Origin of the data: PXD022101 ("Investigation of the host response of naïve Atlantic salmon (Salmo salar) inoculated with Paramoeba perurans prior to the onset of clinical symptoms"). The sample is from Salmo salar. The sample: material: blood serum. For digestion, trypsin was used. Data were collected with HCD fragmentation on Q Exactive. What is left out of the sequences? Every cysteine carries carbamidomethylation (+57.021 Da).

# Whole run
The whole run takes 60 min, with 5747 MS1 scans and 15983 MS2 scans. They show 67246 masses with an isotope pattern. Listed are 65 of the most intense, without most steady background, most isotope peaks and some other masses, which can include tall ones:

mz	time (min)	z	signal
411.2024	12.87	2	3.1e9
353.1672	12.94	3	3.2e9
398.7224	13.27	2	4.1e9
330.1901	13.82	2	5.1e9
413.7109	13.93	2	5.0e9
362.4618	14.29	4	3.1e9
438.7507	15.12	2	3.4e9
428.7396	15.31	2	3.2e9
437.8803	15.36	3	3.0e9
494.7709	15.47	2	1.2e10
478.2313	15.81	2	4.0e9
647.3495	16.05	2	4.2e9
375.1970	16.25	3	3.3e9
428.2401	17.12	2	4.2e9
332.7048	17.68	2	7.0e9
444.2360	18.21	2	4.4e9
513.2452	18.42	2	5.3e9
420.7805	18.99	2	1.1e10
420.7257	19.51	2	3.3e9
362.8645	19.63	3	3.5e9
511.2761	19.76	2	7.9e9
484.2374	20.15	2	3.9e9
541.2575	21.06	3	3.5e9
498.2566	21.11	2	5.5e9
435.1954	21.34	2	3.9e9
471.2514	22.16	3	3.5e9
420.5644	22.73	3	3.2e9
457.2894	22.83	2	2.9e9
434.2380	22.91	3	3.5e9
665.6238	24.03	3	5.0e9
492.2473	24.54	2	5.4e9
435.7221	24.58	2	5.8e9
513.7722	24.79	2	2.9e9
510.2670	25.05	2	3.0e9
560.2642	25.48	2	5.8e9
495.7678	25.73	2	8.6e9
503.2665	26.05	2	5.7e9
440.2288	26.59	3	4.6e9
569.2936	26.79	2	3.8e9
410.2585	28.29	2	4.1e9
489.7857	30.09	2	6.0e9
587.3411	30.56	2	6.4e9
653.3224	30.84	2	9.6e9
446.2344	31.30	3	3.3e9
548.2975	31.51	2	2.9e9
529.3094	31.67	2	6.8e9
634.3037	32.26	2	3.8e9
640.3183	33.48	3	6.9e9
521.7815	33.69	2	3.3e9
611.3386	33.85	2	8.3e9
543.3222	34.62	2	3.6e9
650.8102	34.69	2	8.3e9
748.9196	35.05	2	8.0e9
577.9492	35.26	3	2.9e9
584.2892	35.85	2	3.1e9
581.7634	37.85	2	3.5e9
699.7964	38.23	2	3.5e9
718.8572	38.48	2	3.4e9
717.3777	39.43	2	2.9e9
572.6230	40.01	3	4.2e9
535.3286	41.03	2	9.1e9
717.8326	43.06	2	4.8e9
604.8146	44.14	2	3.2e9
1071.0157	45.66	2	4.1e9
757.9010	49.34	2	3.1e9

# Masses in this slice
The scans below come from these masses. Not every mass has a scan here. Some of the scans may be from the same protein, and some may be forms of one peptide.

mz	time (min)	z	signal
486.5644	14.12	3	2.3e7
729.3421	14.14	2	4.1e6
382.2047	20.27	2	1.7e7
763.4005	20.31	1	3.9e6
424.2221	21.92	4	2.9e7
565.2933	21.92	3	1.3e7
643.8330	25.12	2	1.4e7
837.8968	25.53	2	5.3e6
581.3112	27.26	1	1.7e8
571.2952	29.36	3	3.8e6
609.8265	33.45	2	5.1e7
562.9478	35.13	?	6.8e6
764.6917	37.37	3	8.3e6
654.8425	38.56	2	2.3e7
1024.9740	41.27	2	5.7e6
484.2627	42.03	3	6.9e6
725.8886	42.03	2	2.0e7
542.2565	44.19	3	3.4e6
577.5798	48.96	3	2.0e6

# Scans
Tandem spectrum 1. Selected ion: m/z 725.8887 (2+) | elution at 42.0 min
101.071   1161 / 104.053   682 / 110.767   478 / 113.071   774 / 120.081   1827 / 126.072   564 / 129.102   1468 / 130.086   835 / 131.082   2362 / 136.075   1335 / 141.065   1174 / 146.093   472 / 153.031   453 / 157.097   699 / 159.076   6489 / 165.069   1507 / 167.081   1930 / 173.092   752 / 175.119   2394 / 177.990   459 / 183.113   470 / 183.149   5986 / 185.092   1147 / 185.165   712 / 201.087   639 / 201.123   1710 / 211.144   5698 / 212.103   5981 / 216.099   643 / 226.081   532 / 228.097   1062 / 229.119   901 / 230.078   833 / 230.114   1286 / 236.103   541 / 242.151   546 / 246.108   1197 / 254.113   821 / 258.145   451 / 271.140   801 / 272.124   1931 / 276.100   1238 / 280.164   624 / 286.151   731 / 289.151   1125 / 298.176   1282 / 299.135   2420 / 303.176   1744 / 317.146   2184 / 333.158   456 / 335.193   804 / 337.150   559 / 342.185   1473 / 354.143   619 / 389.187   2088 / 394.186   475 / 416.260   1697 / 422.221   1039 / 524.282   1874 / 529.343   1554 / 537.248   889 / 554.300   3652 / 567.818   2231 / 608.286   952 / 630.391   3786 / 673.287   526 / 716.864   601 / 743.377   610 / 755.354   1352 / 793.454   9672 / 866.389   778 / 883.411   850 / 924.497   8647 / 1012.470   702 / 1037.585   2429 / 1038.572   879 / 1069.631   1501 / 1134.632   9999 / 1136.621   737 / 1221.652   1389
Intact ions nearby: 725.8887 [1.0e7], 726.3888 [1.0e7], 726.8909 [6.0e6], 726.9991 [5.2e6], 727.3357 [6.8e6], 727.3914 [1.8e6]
Fragment matches:
175.119 → y1 +R
303.176 → y2 +Q
416.260 → y3 +I
529.343 → y4 +L
630.391 → y5 +T
793.454 → y6 +Y
924.497 → y7 +M
1037.585 → y8 +L
1134.632 → y9 +P
567.818 → y9^2
1221.652 → y10 +S
159.076 → b2 +AS
230.114 → b3 +A
317.146 → b4 +S
286.151 → y2-NH3
141.065 → b2-H2O
212.103 → b3-H2O
299.135 → b4-H2O
131.082 → a2
289.151 → a4
157.097 → internal-SP-CO
167.081 → internal-SP-H2O
183.149 → internal-PL-CO
185.092 → internal-SP
211.144 → internal-PL
228.097 → internal-SAS-H2O
242.151 → internal-IQ
246.108 → internal-SAS
280.164 → internal-SPL-H2O
298.176 → internal-SPL
342.185 → internal-PLM
101.071 → imm. Q
104.053 → imm. M
136.075 → imm. Y
Possible identities:
1. ASASPLMYTLIQR (confident, 99%)

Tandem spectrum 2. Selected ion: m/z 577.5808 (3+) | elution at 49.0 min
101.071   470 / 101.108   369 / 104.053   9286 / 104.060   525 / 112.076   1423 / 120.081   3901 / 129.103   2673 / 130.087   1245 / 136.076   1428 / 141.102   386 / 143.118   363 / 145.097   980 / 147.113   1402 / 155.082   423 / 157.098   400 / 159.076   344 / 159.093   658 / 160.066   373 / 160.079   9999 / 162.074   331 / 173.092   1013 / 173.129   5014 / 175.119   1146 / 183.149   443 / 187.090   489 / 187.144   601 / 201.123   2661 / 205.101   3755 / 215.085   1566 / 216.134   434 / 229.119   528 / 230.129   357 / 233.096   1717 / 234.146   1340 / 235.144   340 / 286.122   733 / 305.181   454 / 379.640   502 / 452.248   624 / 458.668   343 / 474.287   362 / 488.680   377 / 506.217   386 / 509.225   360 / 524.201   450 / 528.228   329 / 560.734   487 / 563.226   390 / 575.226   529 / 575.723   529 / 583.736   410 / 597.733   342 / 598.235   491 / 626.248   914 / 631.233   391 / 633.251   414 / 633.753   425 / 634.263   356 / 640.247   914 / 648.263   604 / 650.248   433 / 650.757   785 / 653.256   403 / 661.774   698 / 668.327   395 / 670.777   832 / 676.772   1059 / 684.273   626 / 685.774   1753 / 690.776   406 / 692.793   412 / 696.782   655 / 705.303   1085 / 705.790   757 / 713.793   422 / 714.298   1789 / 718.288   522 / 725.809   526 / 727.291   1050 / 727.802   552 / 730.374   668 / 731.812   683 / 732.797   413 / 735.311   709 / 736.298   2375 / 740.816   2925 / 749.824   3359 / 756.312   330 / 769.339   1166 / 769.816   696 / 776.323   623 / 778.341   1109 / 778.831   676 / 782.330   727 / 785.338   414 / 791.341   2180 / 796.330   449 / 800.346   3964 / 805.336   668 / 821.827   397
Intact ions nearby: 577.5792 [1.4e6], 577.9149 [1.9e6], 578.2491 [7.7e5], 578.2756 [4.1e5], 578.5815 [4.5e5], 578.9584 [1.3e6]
Fragment matches:
147.113 → y1 +K
234.146 → y2 +S
305.181 → y3 +A
452.248 → y4 +F
668.327 → y6 +SE
670.777 → y12^2
714.298 → y13^2 +S
749.824 → y14^2 +A
800.346 → y15^2 +T
233.096 → b2 +MT
129.103 → y1-H2O
130.087 → y1-NH3
216.134 → y2-H2O
661.774 → y12-H2O^2
705.303 → y13-H2O^2
705.790 → y13-NH3^2
740.816 → y14-H2O^2
791.341 → y15-H2O^2
215.085 → b2-H2O
286.122 → b3-H2O
205.101 → a2
145.097 → internal-TA-CO
155.082 → internal-TA-H2O
159.076 → internal-AS
173.092 → internal-TA
173.129 → internal-SI-CO
201.123 → internal-SI
101.108 → imm. K
104.053 → imm. M
120.081 → imm. F
Possible identities:
1. MTASSIESAFSEFASK with a calcium ion in place of two protons (+37.947 Da) (unlocalised) (fairly confident, 90%)

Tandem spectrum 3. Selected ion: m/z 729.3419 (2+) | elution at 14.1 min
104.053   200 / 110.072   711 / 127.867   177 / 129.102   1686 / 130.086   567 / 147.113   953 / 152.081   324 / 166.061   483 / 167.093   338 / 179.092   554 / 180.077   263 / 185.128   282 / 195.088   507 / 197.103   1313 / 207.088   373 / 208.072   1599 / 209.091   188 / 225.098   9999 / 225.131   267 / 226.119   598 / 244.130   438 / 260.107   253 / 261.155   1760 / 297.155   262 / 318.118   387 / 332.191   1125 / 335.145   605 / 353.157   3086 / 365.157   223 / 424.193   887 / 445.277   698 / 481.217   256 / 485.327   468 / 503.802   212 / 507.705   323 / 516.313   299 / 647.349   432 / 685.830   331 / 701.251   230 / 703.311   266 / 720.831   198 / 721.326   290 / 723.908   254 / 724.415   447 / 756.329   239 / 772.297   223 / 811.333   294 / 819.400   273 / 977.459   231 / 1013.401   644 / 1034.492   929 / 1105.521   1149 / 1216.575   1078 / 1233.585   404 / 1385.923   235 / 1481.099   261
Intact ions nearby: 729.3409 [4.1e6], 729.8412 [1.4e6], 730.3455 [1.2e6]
Fragment matches:
147.113 → y1 +K
261.155 → y2 +N
332.191 → y3 +A
445.277 → y4 +L
516.313 → y5 +A
647.349 → y6 +M
819.400 → y8 +GD
977.459 → y10 +SA
1034.492 → y11 +G
1105.521 → y12 +A
1233.585 → y13 +Q
685.830 → y14^2 +H
225.098 → b2 +SH
353.157 → b3 +Q
424.193 → b4 +A
481.217 → b5 +G
811.333 → b9
1013.401 → b11 +MA
129.102 → y1-H2O
130.086 → y1-NH3
244.130 → y2-NH3
1216.575 → y13-NH3
207.088 → b2-H2O
335.145 → b3-H2O
197.103 → a2
720.831 → precursor-NH3^2
185.128 → internal-AL
104.053 → imm. M
110.072 → imm. H
Possible identities:
1. SHQAGSAGDMALANK (confident, 99%)

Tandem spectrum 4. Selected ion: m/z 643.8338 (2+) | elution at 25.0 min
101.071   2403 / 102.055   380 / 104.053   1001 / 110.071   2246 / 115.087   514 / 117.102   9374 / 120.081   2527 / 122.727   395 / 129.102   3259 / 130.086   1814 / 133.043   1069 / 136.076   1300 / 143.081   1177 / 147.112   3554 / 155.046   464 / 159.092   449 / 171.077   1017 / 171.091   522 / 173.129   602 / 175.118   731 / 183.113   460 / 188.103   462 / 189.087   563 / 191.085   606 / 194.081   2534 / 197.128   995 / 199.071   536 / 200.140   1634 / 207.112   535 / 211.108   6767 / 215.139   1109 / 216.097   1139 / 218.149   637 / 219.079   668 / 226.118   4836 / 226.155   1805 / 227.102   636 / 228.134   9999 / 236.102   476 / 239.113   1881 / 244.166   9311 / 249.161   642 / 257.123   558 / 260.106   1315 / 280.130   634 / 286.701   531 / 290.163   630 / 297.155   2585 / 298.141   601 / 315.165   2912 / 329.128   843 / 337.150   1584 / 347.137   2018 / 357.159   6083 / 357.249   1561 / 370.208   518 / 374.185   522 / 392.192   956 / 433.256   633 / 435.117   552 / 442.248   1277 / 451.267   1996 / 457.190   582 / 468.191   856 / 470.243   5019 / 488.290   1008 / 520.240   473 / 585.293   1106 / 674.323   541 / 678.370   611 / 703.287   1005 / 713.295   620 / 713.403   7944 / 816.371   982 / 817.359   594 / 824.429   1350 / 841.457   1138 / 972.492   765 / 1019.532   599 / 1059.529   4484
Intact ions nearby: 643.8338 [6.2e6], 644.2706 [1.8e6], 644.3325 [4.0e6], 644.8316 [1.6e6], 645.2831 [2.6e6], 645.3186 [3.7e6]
Fragment matches:
147.112 → y1 +K
244.166 → y2 +P
357.249 → y3 +L
488.290 → y4 +M
713.403 → y6 +PQ
841.457 → y7 +Q
972.492 → y8 +M
1059.529 → y9 +S
228.134 → b2 +VQ
315.165 → b3 +S
129.102 → y1-H2O
130.086 → y1-NH3
226.155 → y2-H2O
824.429 → y7-NH3
585.293 → y10-H2O^2
211.108 → b2-NH3
297.155 → b3-H2O
298.141 → b3-NH3
200.140 → a2
188.103 → internal-QS-CO
191.085 → internal-SM-CO
216.097 → internal-QS
219.079 → internal-SM
226.118 → internal-QP
260.106 → internal-MQ
329.128 → internal-QSM-H2O
347.137 → internal-QSM
357.159 → internal-MQP
470.243 → internal-PQML
101.071 → imm. Q
104.053 → imm. M
Possible identities:
1. VQSMQPQMLPK (confident, 99%)

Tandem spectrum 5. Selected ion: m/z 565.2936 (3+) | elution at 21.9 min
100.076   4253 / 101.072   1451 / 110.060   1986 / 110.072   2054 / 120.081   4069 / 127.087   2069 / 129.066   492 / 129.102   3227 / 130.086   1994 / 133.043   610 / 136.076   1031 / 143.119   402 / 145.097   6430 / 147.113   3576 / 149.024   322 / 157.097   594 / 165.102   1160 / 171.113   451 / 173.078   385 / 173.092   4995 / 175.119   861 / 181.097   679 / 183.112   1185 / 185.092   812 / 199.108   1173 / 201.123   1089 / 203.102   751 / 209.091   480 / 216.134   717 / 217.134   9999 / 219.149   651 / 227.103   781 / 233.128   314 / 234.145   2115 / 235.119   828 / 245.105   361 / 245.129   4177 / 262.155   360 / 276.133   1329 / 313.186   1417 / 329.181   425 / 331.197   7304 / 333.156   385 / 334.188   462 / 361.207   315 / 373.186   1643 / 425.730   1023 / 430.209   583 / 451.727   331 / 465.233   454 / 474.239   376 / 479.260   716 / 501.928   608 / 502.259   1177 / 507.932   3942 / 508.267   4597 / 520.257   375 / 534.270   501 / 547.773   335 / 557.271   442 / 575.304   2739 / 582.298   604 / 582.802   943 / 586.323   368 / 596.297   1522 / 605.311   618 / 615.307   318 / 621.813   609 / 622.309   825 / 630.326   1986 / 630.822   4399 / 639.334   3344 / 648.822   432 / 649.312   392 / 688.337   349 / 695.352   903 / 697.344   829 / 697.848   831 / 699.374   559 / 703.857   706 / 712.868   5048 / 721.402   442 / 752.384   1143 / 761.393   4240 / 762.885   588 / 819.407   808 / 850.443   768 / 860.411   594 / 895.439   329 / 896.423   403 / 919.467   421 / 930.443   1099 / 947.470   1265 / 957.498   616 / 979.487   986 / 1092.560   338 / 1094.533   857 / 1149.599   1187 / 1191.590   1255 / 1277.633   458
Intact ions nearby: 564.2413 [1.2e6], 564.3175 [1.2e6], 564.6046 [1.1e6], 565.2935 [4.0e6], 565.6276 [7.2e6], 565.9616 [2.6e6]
Fragment matches:
147.113 → y1 +K
234.145 → y2 +S
331.197 → y3 +P
361.207 → y6^2 +RPH
425.730 → y7^2 +E
979.487 → y8 +E
1149.599 → y10 +GL
575.304 → y10^2
639.334 → y11^2 +Q
712.868 → y12^2 +F
761.393 → y13^2 +P
507.932 → y13^3
173.092 → b2 +AT
129.102 → y1-H2O
130.086 → y1-NH3
216.134 → y2-H2O
313.186 → y3-H2O
157.097 → y3-H2O^2
630.326 → y11-H2O^2
630.822 → y11-NH3^2
703.857 → y12-H2O^2
752.384 → y13-H2O^2
145.097 → a2
143.119 → internal-GL-CO
171.113 → internal-GL
181.097 → internal-TP-H2O
185.092 → internal-PS
199.108 → internal-TP
217.134 → internal-PF-CO
235.119 → internal-PH
245.129 → internal-PF
276.133 → internal-FQ
333.156 → internal-FQG
373.186 → internal-PFQ
430.209 → internal-PFQG
101.072 → imm. Q
110.072 → imm. H
120.081 → imm. F
508.267 → y13^3 M+1
Possible identities:
1. ATPFQGLEERPHPSK (confident, 99%)

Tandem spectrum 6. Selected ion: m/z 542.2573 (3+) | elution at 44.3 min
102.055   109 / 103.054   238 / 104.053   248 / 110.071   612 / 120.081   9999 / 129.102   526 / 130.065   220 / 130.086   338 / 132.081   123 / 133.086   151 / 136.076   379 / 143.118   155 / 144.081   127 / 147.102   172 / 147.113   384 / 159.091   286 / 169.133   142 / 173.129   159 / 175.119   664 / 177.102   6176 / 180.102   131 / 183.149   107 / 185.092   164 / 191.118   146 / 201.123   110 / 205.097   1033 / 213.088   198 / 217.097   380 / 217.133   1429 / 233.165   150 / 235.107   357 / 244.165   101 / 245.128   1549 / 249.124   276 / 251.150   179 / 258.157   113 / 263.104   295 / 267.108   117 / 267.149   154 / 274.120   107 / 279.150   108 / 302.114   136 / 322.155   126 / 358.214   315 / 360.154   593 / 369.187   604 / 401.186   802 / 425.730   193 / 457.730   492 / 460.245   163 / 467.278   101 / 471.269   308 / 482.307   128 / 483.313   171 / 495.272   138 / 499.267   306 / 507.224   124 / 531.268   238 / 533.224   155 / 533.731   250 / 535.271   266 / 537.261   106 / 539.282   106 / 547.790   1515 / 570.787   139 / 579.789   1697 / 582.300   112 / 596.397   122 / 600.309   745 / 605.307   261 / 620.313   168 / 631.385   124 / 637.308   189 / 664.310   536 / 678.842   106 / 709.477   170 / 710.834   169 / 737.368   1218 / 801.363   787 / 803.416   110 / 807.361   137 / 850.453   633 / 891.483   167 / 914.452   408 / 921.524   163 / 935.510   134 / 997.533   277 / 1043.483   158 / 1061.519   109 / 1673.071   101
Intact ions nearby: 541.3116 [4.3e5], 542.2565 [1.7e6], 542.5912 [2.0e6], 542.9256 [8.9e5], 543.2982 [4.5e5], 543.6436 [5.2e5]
Fragment matches:
175.119 → y1 +R
322.155 → y2 +M[+15.9949]
535.271 → y4 +NV
664.310 → y5 +E
801.363 → y6 +H
401.186 → y6^2
914.452 → y7 +L
457.730 → y7^2
1061.519 → y8 +F
531.268 → y8^2
579.789 → y9^2 +P
637.308 → y10^2 +D
710.834 → y11^2 +F
205.097 → b2 +GF
258.157 → y2-CH4SO
471.269 → y4-CH4SO
600.309 → y5-CH4SO
737.368 → y6-CH4SO
369.187 → y6-CH4SO^2
850.453 → y7-CH4SO
425.730 → y7-CH4SO^2
499.267 → y8-CH4SO^2
547.790 → y9-CH4SO^2
570.787 → y9-H2O^2
605.307 → y10-CH4SO^2
678.842 → y11-CH4SO^2
177.102 → a2
185.092 → internal-DP-CO
213.088 → internal-DP
217.133 → internal-PF-CO
235.107 → internal-FD-CO
245.128 → internal-PF
251.150 → internal-LH
263.104 → internal-FD
267.108 → internal-HE
358.214 → internal-PFL
360.154 → internal-FDP
495.272 → internal-PFLH
507.224 → internal-FFDP
102.055 → imm. E
104.053 → imm. M
110.071 → imm. H
120.081 → imm. F
Possible identities:
1. GFFDPFLHENVM[+15.9949]R (confident, 99%)

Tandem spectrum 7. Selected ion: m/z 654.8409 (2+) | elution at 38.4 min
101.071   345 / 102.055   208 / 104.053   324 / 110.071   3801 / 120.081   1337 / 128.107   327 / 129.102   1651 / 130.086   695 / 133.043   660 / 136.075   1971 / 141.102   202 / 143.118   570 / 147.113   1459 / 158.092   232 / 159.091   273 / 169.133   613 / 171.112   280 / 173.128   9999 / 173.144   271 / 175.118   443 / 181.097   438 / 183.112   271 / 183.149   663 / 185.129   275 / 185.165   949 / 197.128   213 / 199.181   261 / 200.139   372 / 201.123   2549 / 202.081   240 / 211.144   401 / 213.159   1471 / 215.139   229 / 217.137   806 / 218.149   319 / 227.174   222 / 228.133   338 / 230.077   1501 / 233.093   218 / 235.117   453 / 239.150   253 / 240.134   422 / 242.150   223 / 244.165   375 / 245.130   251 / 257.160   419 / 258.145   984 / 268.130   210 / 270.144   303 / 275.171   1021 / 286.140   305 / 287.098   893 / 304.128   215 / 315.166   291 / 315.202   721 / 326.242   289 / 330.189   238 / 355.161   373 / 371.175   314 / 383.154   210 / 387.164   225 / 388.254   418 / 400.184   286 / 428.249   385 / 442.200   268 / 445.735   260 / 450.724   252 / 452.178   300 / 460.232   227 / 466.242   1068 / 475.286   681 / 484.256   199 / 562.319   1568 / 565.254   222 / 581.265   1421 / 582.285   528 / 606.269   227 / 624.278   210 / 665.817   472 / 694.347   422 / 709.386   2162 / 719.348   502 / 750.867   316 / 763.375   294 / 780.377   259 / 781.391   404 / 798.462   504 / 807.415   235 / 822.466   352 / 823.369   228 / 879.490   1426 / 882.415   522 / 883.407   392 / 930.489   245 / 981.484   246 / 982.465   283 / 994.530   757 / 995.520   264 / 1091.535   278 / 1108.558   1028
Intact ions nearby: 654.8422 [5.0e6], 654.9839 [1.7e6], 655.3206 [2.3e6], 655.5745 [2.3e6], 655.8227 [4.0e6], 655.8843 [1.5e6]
Fragment matches:
147.113 → y1 +K
275.171 → y2 +Q
388.254 → y3 +L
475.286 → y4 +S
562.319 → y5 +S
709.386 → y6 +F
822.466 → y7 +L
879.490 → y8 +G
1108.558 → y10 +ND
201.123 → b2 +SL
315.166 → b3 +N
129.102 → y1-H2O
130.086 → y1-NH3
257.160 → y2-H2O
258.145 → y2-NH3
1091.535 → y10-NH3
183.112 → b2-H2O
582.285 → b6-H2O
173.128 → a2
143.118 → internal-GL-CO
171.112 → internal-GL
200.139 → internal-LN-CO
202.081 → internal-ND-CO
228.133 → internal-LN
230.077 → internal-ND
242.150 → internal-LQ
286.140 → internal-DGL
287.098 → internal-NDG
400.184 → internal-LNDG
101.071 → imm. Q
120.081 → imm. F
Possible identities:
1. SLNDGLFSSLQK (confident, 99%)

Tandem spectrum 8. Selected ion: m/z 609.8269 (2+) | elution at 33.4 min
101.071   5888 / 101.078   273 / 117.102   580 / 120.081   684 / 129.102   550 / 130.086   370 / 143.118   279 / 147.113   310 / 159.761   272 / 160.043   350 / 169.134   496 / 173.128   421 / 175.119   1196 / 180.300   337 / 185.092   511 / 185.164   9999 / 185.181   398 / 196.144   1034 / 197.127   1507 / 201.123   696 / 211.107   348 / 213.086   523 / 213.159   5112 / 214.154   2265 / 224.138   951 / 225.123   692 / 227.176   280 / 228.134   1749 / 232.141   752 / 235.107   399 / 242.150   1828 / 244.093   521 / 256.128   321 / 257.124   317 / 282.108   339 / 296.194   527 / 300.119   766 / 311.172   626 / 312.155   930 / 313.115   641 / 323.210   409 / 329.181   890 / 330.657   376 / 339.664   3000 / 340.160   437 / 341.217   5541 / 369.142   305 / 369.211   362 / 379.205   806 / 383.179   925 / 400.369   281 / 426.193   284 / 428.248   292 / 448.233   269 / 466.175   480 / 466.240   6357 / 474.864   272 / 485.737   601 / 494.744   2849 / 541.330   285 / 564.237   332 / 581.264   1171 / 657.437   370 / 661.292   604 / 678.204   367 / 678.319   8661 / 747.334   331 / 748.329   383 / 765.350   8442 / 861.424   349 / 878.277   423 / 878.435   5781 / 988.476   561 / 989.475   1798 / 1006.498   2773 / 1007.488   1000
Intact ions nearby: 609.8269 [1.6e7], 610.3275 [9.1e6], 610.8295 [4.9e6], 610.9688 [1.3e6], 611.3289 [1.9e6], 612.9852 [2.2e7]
Fragment matches:
175.119 → y1 +R
232.141 → y2 +G
379.205 → y3 +F
466.240 → y4 +S
581.264 → y5 +D
678.319 → y6 +P
339.664 → y6^2
765.350 → y7 +S
383.179 → y7^2
878.435 → y8 +L
1006.498 → y9 +Q
213.159 → b2 +LV
341.217 → b3 +Q
541.330 → b5 +LS
448.233 → y4-H2O
564.237 → y5-NH3
661.292 → y6-NH3
330.657 → y6-H2O^2
747.334 → y7-H2O
748.329 → y7-NH3
988.476 → y9-H2O
989.475 → y9-NH3
494.744 → y9-H2O^2
323.210 → b3-H2O
185.164 → a2
173.128 → internal-LS-CO
185.092 → internal-SP
201.123 → internal-LS
213.086 → internal-PD
214.154 → internal-QL-CO
228.134 → internal-VQ
235.107 → internal-SF
242.150 → internal-QL
282.108 → internal-SPD-H2O
300.119 → internal-SPD
311.172 → internal-QLS-H2O
329.181 → internal-QLS
428.248 → internal-VQLS
101.071 → imm. Q
120.081 → imm. F
Possible identities:
1. LVQLSPDSFGR (confident, 99%)

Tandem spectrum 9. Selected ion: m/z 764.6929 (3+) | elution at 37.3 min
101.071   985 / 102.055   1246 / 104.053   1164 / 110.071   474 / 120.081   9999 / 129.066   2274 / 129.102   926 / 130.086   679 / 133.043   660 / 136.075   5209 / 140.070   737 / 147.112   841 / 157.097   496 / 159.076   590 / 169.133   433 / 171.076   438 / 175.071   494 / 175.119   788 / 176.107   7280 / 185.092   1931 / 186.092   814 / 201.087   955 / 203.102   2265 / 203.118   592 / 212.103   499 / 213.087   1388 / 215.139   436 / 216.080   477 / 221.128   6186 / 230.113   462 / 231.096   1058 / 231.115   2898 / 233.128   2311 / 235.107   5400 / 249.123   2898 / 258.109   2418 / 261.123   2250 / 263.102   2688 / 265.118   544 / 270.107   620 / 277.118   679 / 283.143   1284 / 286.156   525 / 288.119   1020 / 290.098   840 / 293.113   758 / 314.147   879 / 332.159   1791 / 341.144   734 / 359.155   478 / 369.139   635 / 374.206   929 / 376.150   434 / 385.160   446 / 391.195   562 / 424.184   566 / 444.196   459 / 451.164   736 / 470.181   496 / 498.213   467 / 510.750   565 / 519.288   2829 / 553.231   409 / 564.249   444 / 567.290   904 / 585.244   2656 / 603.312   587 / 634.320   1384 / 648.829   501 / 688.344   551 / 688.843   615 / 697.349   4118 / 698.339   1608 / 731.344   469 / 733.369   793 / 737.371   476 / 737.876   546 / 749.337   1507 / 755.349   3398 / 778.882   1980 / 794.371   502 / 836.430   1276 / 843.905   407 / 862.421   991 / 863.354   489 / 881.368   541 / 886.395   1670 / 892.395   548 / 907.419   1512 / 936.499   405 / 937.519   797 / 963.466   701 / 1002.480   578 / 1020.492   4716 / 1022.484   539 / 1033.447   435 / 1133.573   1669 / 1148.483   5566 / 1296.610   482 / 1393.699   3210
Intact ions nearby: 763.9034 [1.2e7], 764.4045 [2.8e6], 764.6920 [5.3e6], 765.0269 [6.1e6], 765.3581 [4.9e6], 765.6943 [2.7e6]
Fragment matches:
147.112 → y1 +K
519.288 → y4 +TRD
634.320 → y5 +D
749.337 → y6 +D
862.421 → y7 +L
963.466 → y8 +T
1020.492 → y9 +G
510.750 → y9^2
1133.573 → y10 +L
567.290 → y10^2
648.829 → y11^2 +Y
1393.699 → y12 +P
697.349 → y12^2
778.882 → y13^2 +Y
907.419 → y16^2 +GAE
1022.484 → y18^2 +TE
249.123 → b2 +FT
129.102 → y1-H2O
130.086 → y1-NH3
731.344 → y6-H2O
1002.480 → y9-H2O
688.344 → y12-H2O^2
688.843 → y12-NH3^2
231.115 → b2-H2O
332.159 → b3-H2O
881.368 → b8-H2O
221.128 → a2
101.071 → internal-GA-CO
129.066 → internal-GA
159.076 → internal-GT
185.092 → internal-TT-H2O
201.087 → internal-AE
203.102 → internal-TT
213.087 → internal-TE-H2O
215.139 → internal-TL
231.096 → internal-TE
233.128 → internal-YP-CO
258.109 → internal-EGA
261.123 → internal-YP
265.118 → internal-EY-CO
270.107 → internal-TEG-H2O
288.119 → internal-TEG
293.113 → internal-EY
359.155 → internal-TEGA
374.206 → internal-PYL
424.184 → internal-YPY
553.231 → internal-EYPY
102.055 → imm. E
120.081 → imm. F
136.075 → imm. Y
Possible identities:
1. FTTEGAEYPYLGTLDDTRDK (confident, 99%)

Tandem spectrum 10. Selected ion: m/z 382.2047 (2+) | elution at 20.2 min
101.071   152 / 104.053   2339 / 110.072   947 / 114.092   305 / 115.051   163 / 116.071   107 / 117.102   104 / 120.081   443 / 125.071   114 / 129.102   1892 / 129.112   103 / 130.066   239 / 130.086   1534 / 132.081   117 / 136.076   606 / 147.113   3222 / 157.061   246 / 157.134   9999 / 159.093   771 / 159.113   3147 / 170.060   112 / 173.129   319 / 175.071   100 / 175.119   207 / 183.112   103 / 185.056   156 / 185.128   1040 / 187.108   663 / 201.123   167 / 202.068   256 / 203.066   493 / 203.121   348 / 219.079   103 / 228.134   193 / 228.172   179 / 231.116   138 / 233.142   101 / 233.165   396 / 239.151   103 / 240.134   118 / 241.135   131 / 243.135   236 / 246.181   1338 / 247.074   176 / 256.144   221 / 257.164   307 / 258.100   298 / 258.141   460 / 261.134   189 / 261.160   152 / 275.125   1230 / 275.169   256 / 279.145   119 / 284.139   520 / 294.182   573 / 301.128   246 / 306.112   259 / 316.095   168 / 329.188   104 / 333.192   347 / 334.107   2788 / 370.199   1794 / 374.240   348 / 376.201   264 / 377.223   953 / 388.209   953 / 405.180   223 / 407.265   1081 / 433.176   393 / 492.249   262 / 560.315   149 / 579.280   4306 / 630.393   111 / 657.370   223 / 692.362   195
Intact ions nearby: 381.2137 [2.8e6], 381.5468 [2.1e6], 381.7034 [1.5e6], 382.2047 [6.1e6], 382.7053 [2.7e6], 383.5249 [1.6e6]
Fragment matches:
147.113 → y1 +K
246.181 → y2 +V
377.223 → y3 +M
492.249 → y4 +D
579.280 → y5 +S
692.362 → y6 +I
185.128 → b2 +AI
129.102 → y1-H2O
130.086 → y1-NH3
228.172 → y2-H2O
157.134 → a2
173.129 → internal-IS-CO
175.071 → internal-SD-CO
183.112 → internal-IS-H2O
185.056 → internal-SD-H2O
201.123 → internal-IS
203.066 → internal-SD
203.121 → internal-MV-CO
219.079 → internal-DM-CO
231.116 → internal-MV
247.074 → internal-DM
316.095 → internal-SDM-H2O
334.107 → internal-SDM
433.176 → internal-SDMV
104.053 → imm. M
Possible identities:
1. AISDMVK (confident, 99%)

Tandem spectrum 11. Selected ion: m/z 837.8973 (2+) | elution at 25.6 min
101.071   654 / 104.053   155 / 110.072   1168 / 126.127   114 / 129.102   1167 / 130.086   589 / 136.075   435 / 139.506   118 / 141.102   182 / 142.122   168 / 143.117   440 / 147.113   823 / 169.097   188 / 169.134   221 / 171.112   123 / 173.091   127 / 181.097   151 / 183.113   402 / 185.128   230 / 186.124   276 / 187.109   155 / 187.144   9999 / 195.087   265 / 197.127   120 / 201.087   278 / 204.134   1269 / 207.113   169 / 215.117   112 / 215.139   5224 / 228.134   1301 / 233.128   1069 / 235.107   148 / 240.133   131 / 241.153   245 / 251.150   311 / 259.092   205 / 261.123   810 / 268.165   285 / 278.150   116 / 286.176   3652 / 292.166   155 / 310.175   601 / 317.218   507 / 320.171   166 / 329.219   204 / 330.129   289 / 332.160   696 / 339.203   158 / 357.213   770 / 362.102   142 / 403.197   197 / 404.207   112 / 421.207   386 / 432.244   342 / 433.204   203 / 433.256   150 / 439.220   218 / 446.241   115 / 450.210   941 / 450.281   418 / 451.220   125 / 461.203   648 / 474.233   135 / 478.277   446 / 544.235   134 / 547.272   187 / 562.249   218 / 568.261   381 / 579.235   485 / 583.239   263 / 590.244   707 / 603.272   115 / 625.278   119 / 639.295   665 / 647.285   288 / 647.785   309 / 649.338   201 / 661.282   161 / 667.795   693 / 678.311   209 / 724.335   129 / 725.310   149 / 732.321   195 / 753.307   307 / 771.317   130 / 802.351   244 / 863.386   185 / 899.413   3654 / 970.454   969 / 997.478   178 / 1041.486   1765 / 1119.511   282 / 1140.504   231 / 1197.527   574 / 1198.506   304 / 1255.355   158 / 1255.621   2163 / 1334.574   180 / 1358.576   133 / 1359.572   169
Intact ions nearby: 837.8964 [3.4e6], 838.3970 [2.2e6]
Fragment matches:
147.113 → y1 +K
204.134 → y2 +G
317.218 → y3 +L
432.244 → y4 +D
547.272 → y5 +D
678.311 → y6 +M
863.386 → y8 +GQ
1140.504 → y10 +NY
1197.527 → y11 +G
1334.574 → y12 +H
667.795 → y12^2
724.335 → y13^2 +L
228.134 → b3 +GAV
478.277 → b5 +LH
649.338 → b7 +GN
997.478 → b10 +YGQ
1358.576 → b13 +MDD
129.102 → y1-H2O
130.086 → y1-NH3
186.124 → y2-H2O
187.109 → y2-NH3
661.282 → y6-NH3
101.071 → a2
450.281 → a5
104.053 → imm. M
110.072 → imm. H
136.075 → imm. Y
1359.572 → b13 M+1
Possible identities:
1. GAVLHGNYGQMDDLGK (confident, 99%)

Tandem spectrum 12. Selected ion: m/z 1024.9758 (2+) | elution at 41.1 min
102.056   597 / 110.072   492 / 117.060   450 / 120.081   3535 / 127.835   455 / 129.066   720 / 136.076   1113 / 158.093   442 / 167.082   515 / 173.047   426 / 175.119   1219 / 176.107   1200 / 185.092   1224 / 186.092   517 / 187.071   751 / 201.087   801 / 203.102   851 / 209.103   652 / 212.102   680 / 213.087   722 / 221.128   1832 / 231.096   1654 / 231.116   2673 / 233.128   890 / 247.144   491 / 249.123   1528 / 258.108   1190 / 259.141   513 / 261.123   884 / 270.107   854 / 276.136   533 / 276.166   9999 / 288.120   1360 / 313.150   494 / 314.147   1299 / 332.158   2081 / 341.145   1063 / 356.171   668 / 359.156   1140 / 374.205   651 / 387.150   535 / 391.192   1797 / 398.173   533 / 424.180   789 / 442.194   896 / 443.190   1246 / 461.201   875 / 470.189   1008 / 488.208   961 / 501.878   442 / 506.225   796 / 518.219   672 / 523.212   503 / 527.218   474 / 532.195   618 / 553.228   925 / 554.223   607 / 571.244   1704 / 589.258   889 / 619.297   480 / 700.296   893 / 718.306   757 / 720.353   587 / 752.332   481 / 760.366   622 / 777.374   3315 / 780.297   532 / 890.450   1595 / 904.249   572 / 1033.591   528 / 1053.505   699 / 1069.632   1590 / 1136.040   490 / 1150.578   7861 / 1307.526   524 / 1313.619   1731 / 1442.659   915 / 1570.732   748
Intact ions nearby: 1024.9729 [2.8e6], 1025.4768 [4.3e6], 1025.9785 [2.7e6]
Compared with scan 9, the neutral mass is about 243.12 Da lighter. The peaks in common include that scan's b2. Moved by the same mass: that scan's y4 to 276.166 (y2 here), y5 to 391.192 (y3 here), y6 to 506.225 (y4 here), y7 to 619.297 (y5 here), y8 to 720.353 (y6 here).
Fragment matches:
175.119 → y1 +R
276.166 → y2 +T
391.192 → y3 +D
506.225 → y4 +D
619.297 → y5 +L
720.353 → y6 +T
777.374 → y7 +G
890.450 → y8 +L
1053.505 → y9 +Y
1150.578 → y10 +P
1313.619 → y11 +Y
1442.659 → y12 +E
1570.732 → y14 +GA
249.123 → b2 +FT
158.093 → y1-NH3
259.141 → y2-NH3
488.208 → y4-H2O
231.116 → b2-H2O
332.158 → b3-H2O
461.201 → b4-H2O
518.219 → b5-H2O
589.258 → b6-H2O
718.306 → b7-H2O
221.128 → a2
129.066 → internal-GA
185.092 → internal-TT-H2O
187.071 → internal-EG
201.087 → internal-AE
203.102 → internal-TT
213.087 → internal-TE-H2O
231.096 → internal-TE
233.128 → internal-YP-CO
258.108 → internal-EGA
261.123 → internal-YP
270.107 → internal-TEG-H2O
288.120 → internal-TEG
359.156 → internal-TEGA
374.205 → internal-PYL
387.150 → internal-EGAE
553.228 → internal-EYPY
102.056 → imm. E
120.081 → imm. F
136.076 → imm. Y
Possible identities:
1. FTTEGAEYPYLGTLDDTR (confident, 99%)

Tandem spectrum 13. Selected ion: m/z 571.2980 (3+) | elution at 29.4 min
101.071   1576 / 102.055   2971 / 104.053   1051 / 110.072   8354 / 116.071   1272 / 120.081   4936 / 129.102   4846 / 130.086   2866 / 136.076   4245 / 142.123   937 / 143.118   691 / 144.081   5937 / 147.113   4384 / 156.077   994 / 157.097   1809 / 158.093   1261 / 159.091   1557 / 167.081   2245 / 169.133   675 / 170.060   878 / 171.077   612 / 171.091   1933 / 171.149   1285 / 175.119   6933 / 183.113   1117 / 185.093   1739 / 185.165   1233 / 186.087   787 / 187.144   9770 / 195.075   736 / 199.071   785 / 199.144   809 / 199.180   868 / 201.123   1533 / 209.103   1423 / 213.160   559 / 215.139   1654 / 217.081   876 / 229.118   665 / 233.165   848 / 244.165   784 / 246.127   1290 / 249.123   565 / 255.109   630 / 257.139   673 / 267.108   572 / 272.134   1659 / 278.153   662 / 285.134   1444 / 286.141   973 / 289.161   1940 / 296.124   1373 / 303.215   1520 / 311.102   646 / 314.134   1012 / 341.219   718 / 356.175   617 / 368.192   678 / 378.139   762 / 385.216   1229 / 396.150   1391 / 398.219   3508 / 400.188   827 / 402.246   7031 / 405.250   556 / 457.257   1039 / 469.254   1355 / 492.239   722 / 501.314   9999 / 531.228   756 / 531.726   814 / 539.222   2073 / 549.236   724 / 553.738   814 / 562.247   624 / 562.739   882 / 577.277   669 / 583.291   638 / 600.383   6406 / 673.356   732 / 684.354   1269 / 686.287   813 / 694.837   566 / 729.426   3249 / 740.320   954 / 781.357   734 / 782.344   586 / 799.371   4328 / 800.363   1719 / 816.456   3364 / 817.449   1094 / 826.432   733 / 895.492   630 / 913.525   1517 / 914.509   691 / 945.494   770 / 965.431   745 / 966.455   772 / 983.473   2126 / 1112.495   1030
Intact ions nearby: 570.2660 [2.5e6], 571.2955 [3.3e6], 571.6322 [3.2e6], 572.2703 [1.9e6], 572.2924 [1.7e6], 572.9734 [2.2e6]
Fragment matches:
175.119 → y1 +R
289.161 → y2 +N
402.246 → y3 +L
501.314 → y4 +V
600.383 → y5 +V
729.426 → y6 +E
816.456 → y7 +S
913.525 → y8 +P
457.257 → y8^2
398.219 → b3 +IFH
469.254 → b4 +A
583.291 → b5 +N
684.354 → b6 +T
799.371 → b7 +D
400.188 → b7^2
983.473 → b9 +PS
492.239 → b9^2
1112.495 → b10 +E
158.093 → y1-NH3
272.134 → y2-NH3
385.216 → y3-NH3
895.492 → y8-H2O
781.357 → b7-H2O
782.344 → b7-NH3
965.431 → b9-H2O
233.165 → a2
157.097 → internal-PS-CO
167.081 → internal-PS-H2O
171.149 → internal-VV-CO
185.093 → internal-PS
185.165 → internal-VL-CO
186.087 → internal-AN
199.071 → internal-TD-H2O
199.144 → internal-VV
201.123 → internal-EV-CO
209.103 → internal-HA
213.160 → internal-VL
217.081 → internal-TD
229.118 → internal-EV
257.139 → internal-FH-CO
285.134 → internal-FH
296.124 → internal-TDP-H2O
314.134 → internal-TDP
102.055 → imm. E
110.072 → imm. H
120.081 → imm. F
Possible identities:
1. IFHANTDPSEVVLNR (confident, 99%)

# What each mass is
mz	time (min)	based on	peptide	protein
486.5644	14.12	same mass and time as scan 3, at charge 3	SHQAGSAGDMALANK	tfr1a
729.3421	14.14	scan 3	SHQAGSAGDMALANK	tfr1a
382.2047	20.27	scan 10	AISDMVK	tfr1a
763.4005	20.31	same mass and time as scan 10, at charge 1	AISDMVK	tfr1a
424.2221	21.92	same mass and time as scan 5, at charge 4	ATPFQGLEERPHPSK	Carboxypeptidase N subunit 2 (A0A1S3QZ02)
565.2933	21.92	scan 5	ATPFQGLEERPHPSK	Carboxypeptidase N subunit 2 (A0A1S3QZ02)
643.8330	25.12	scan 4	VQSMQPQMLPK	tfr1a
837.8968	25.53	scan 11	GAVLHGNYGQMDDLGK	tfr1a
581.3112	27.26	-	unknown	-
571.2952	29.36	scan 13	IFHANTDPSEVVLNR	Neuropilin (A0A1S3MUC5)
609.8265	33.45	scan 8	LVQLSPDSFGR	Carboxypeptidase N subunit 2 (A0A1S3QZ02)
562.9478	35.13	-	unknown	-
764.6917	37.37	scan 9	FTTEGAEYPYLGTLDDTRDK	tfr1a
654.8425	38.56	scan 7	SLNDGLFSSLQK	Carboxypeptidase N subunit 2 (A0A1S3QZ02)
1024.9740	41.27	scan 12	FTTEGAEYPYLGTLDDTR	tfr1a
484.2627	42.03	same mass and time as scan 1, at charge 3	ASASPLMYTLIQR	tfr1a
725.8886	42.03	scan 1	ASASPLMYTLIQR	tfr1a
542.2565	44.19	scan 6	GFFDPFLHENVM[+15.9949]R	Carboxypeptidase N subunit 2 (A0A1S3QZ02)
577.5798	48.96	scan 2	MTASSIESAFSEFASK plus a calcium ion in place of two protons (+37.947 Da), site not determined	tfr1a

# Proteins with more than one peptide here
- Scans 1, 2, 3, 4, 9, 10, 11 and 12: 8 peptides of Transferrin receptor protein 1 (tfr1a, A0A1S3QWQ7). These scans cover residues 143-173, 229-244, 430-436, 494-506, 559-578 and 636-646 of its 771 residues.
- Scans 5, 6, 7 and 8: 4 peptides of Carboxypeptidase N subunit 2 (zgc:153913, A0A1S3QZ02). These scans cover residues 141-152, 280-290, 382-394 and 459-473 of its 532 residues.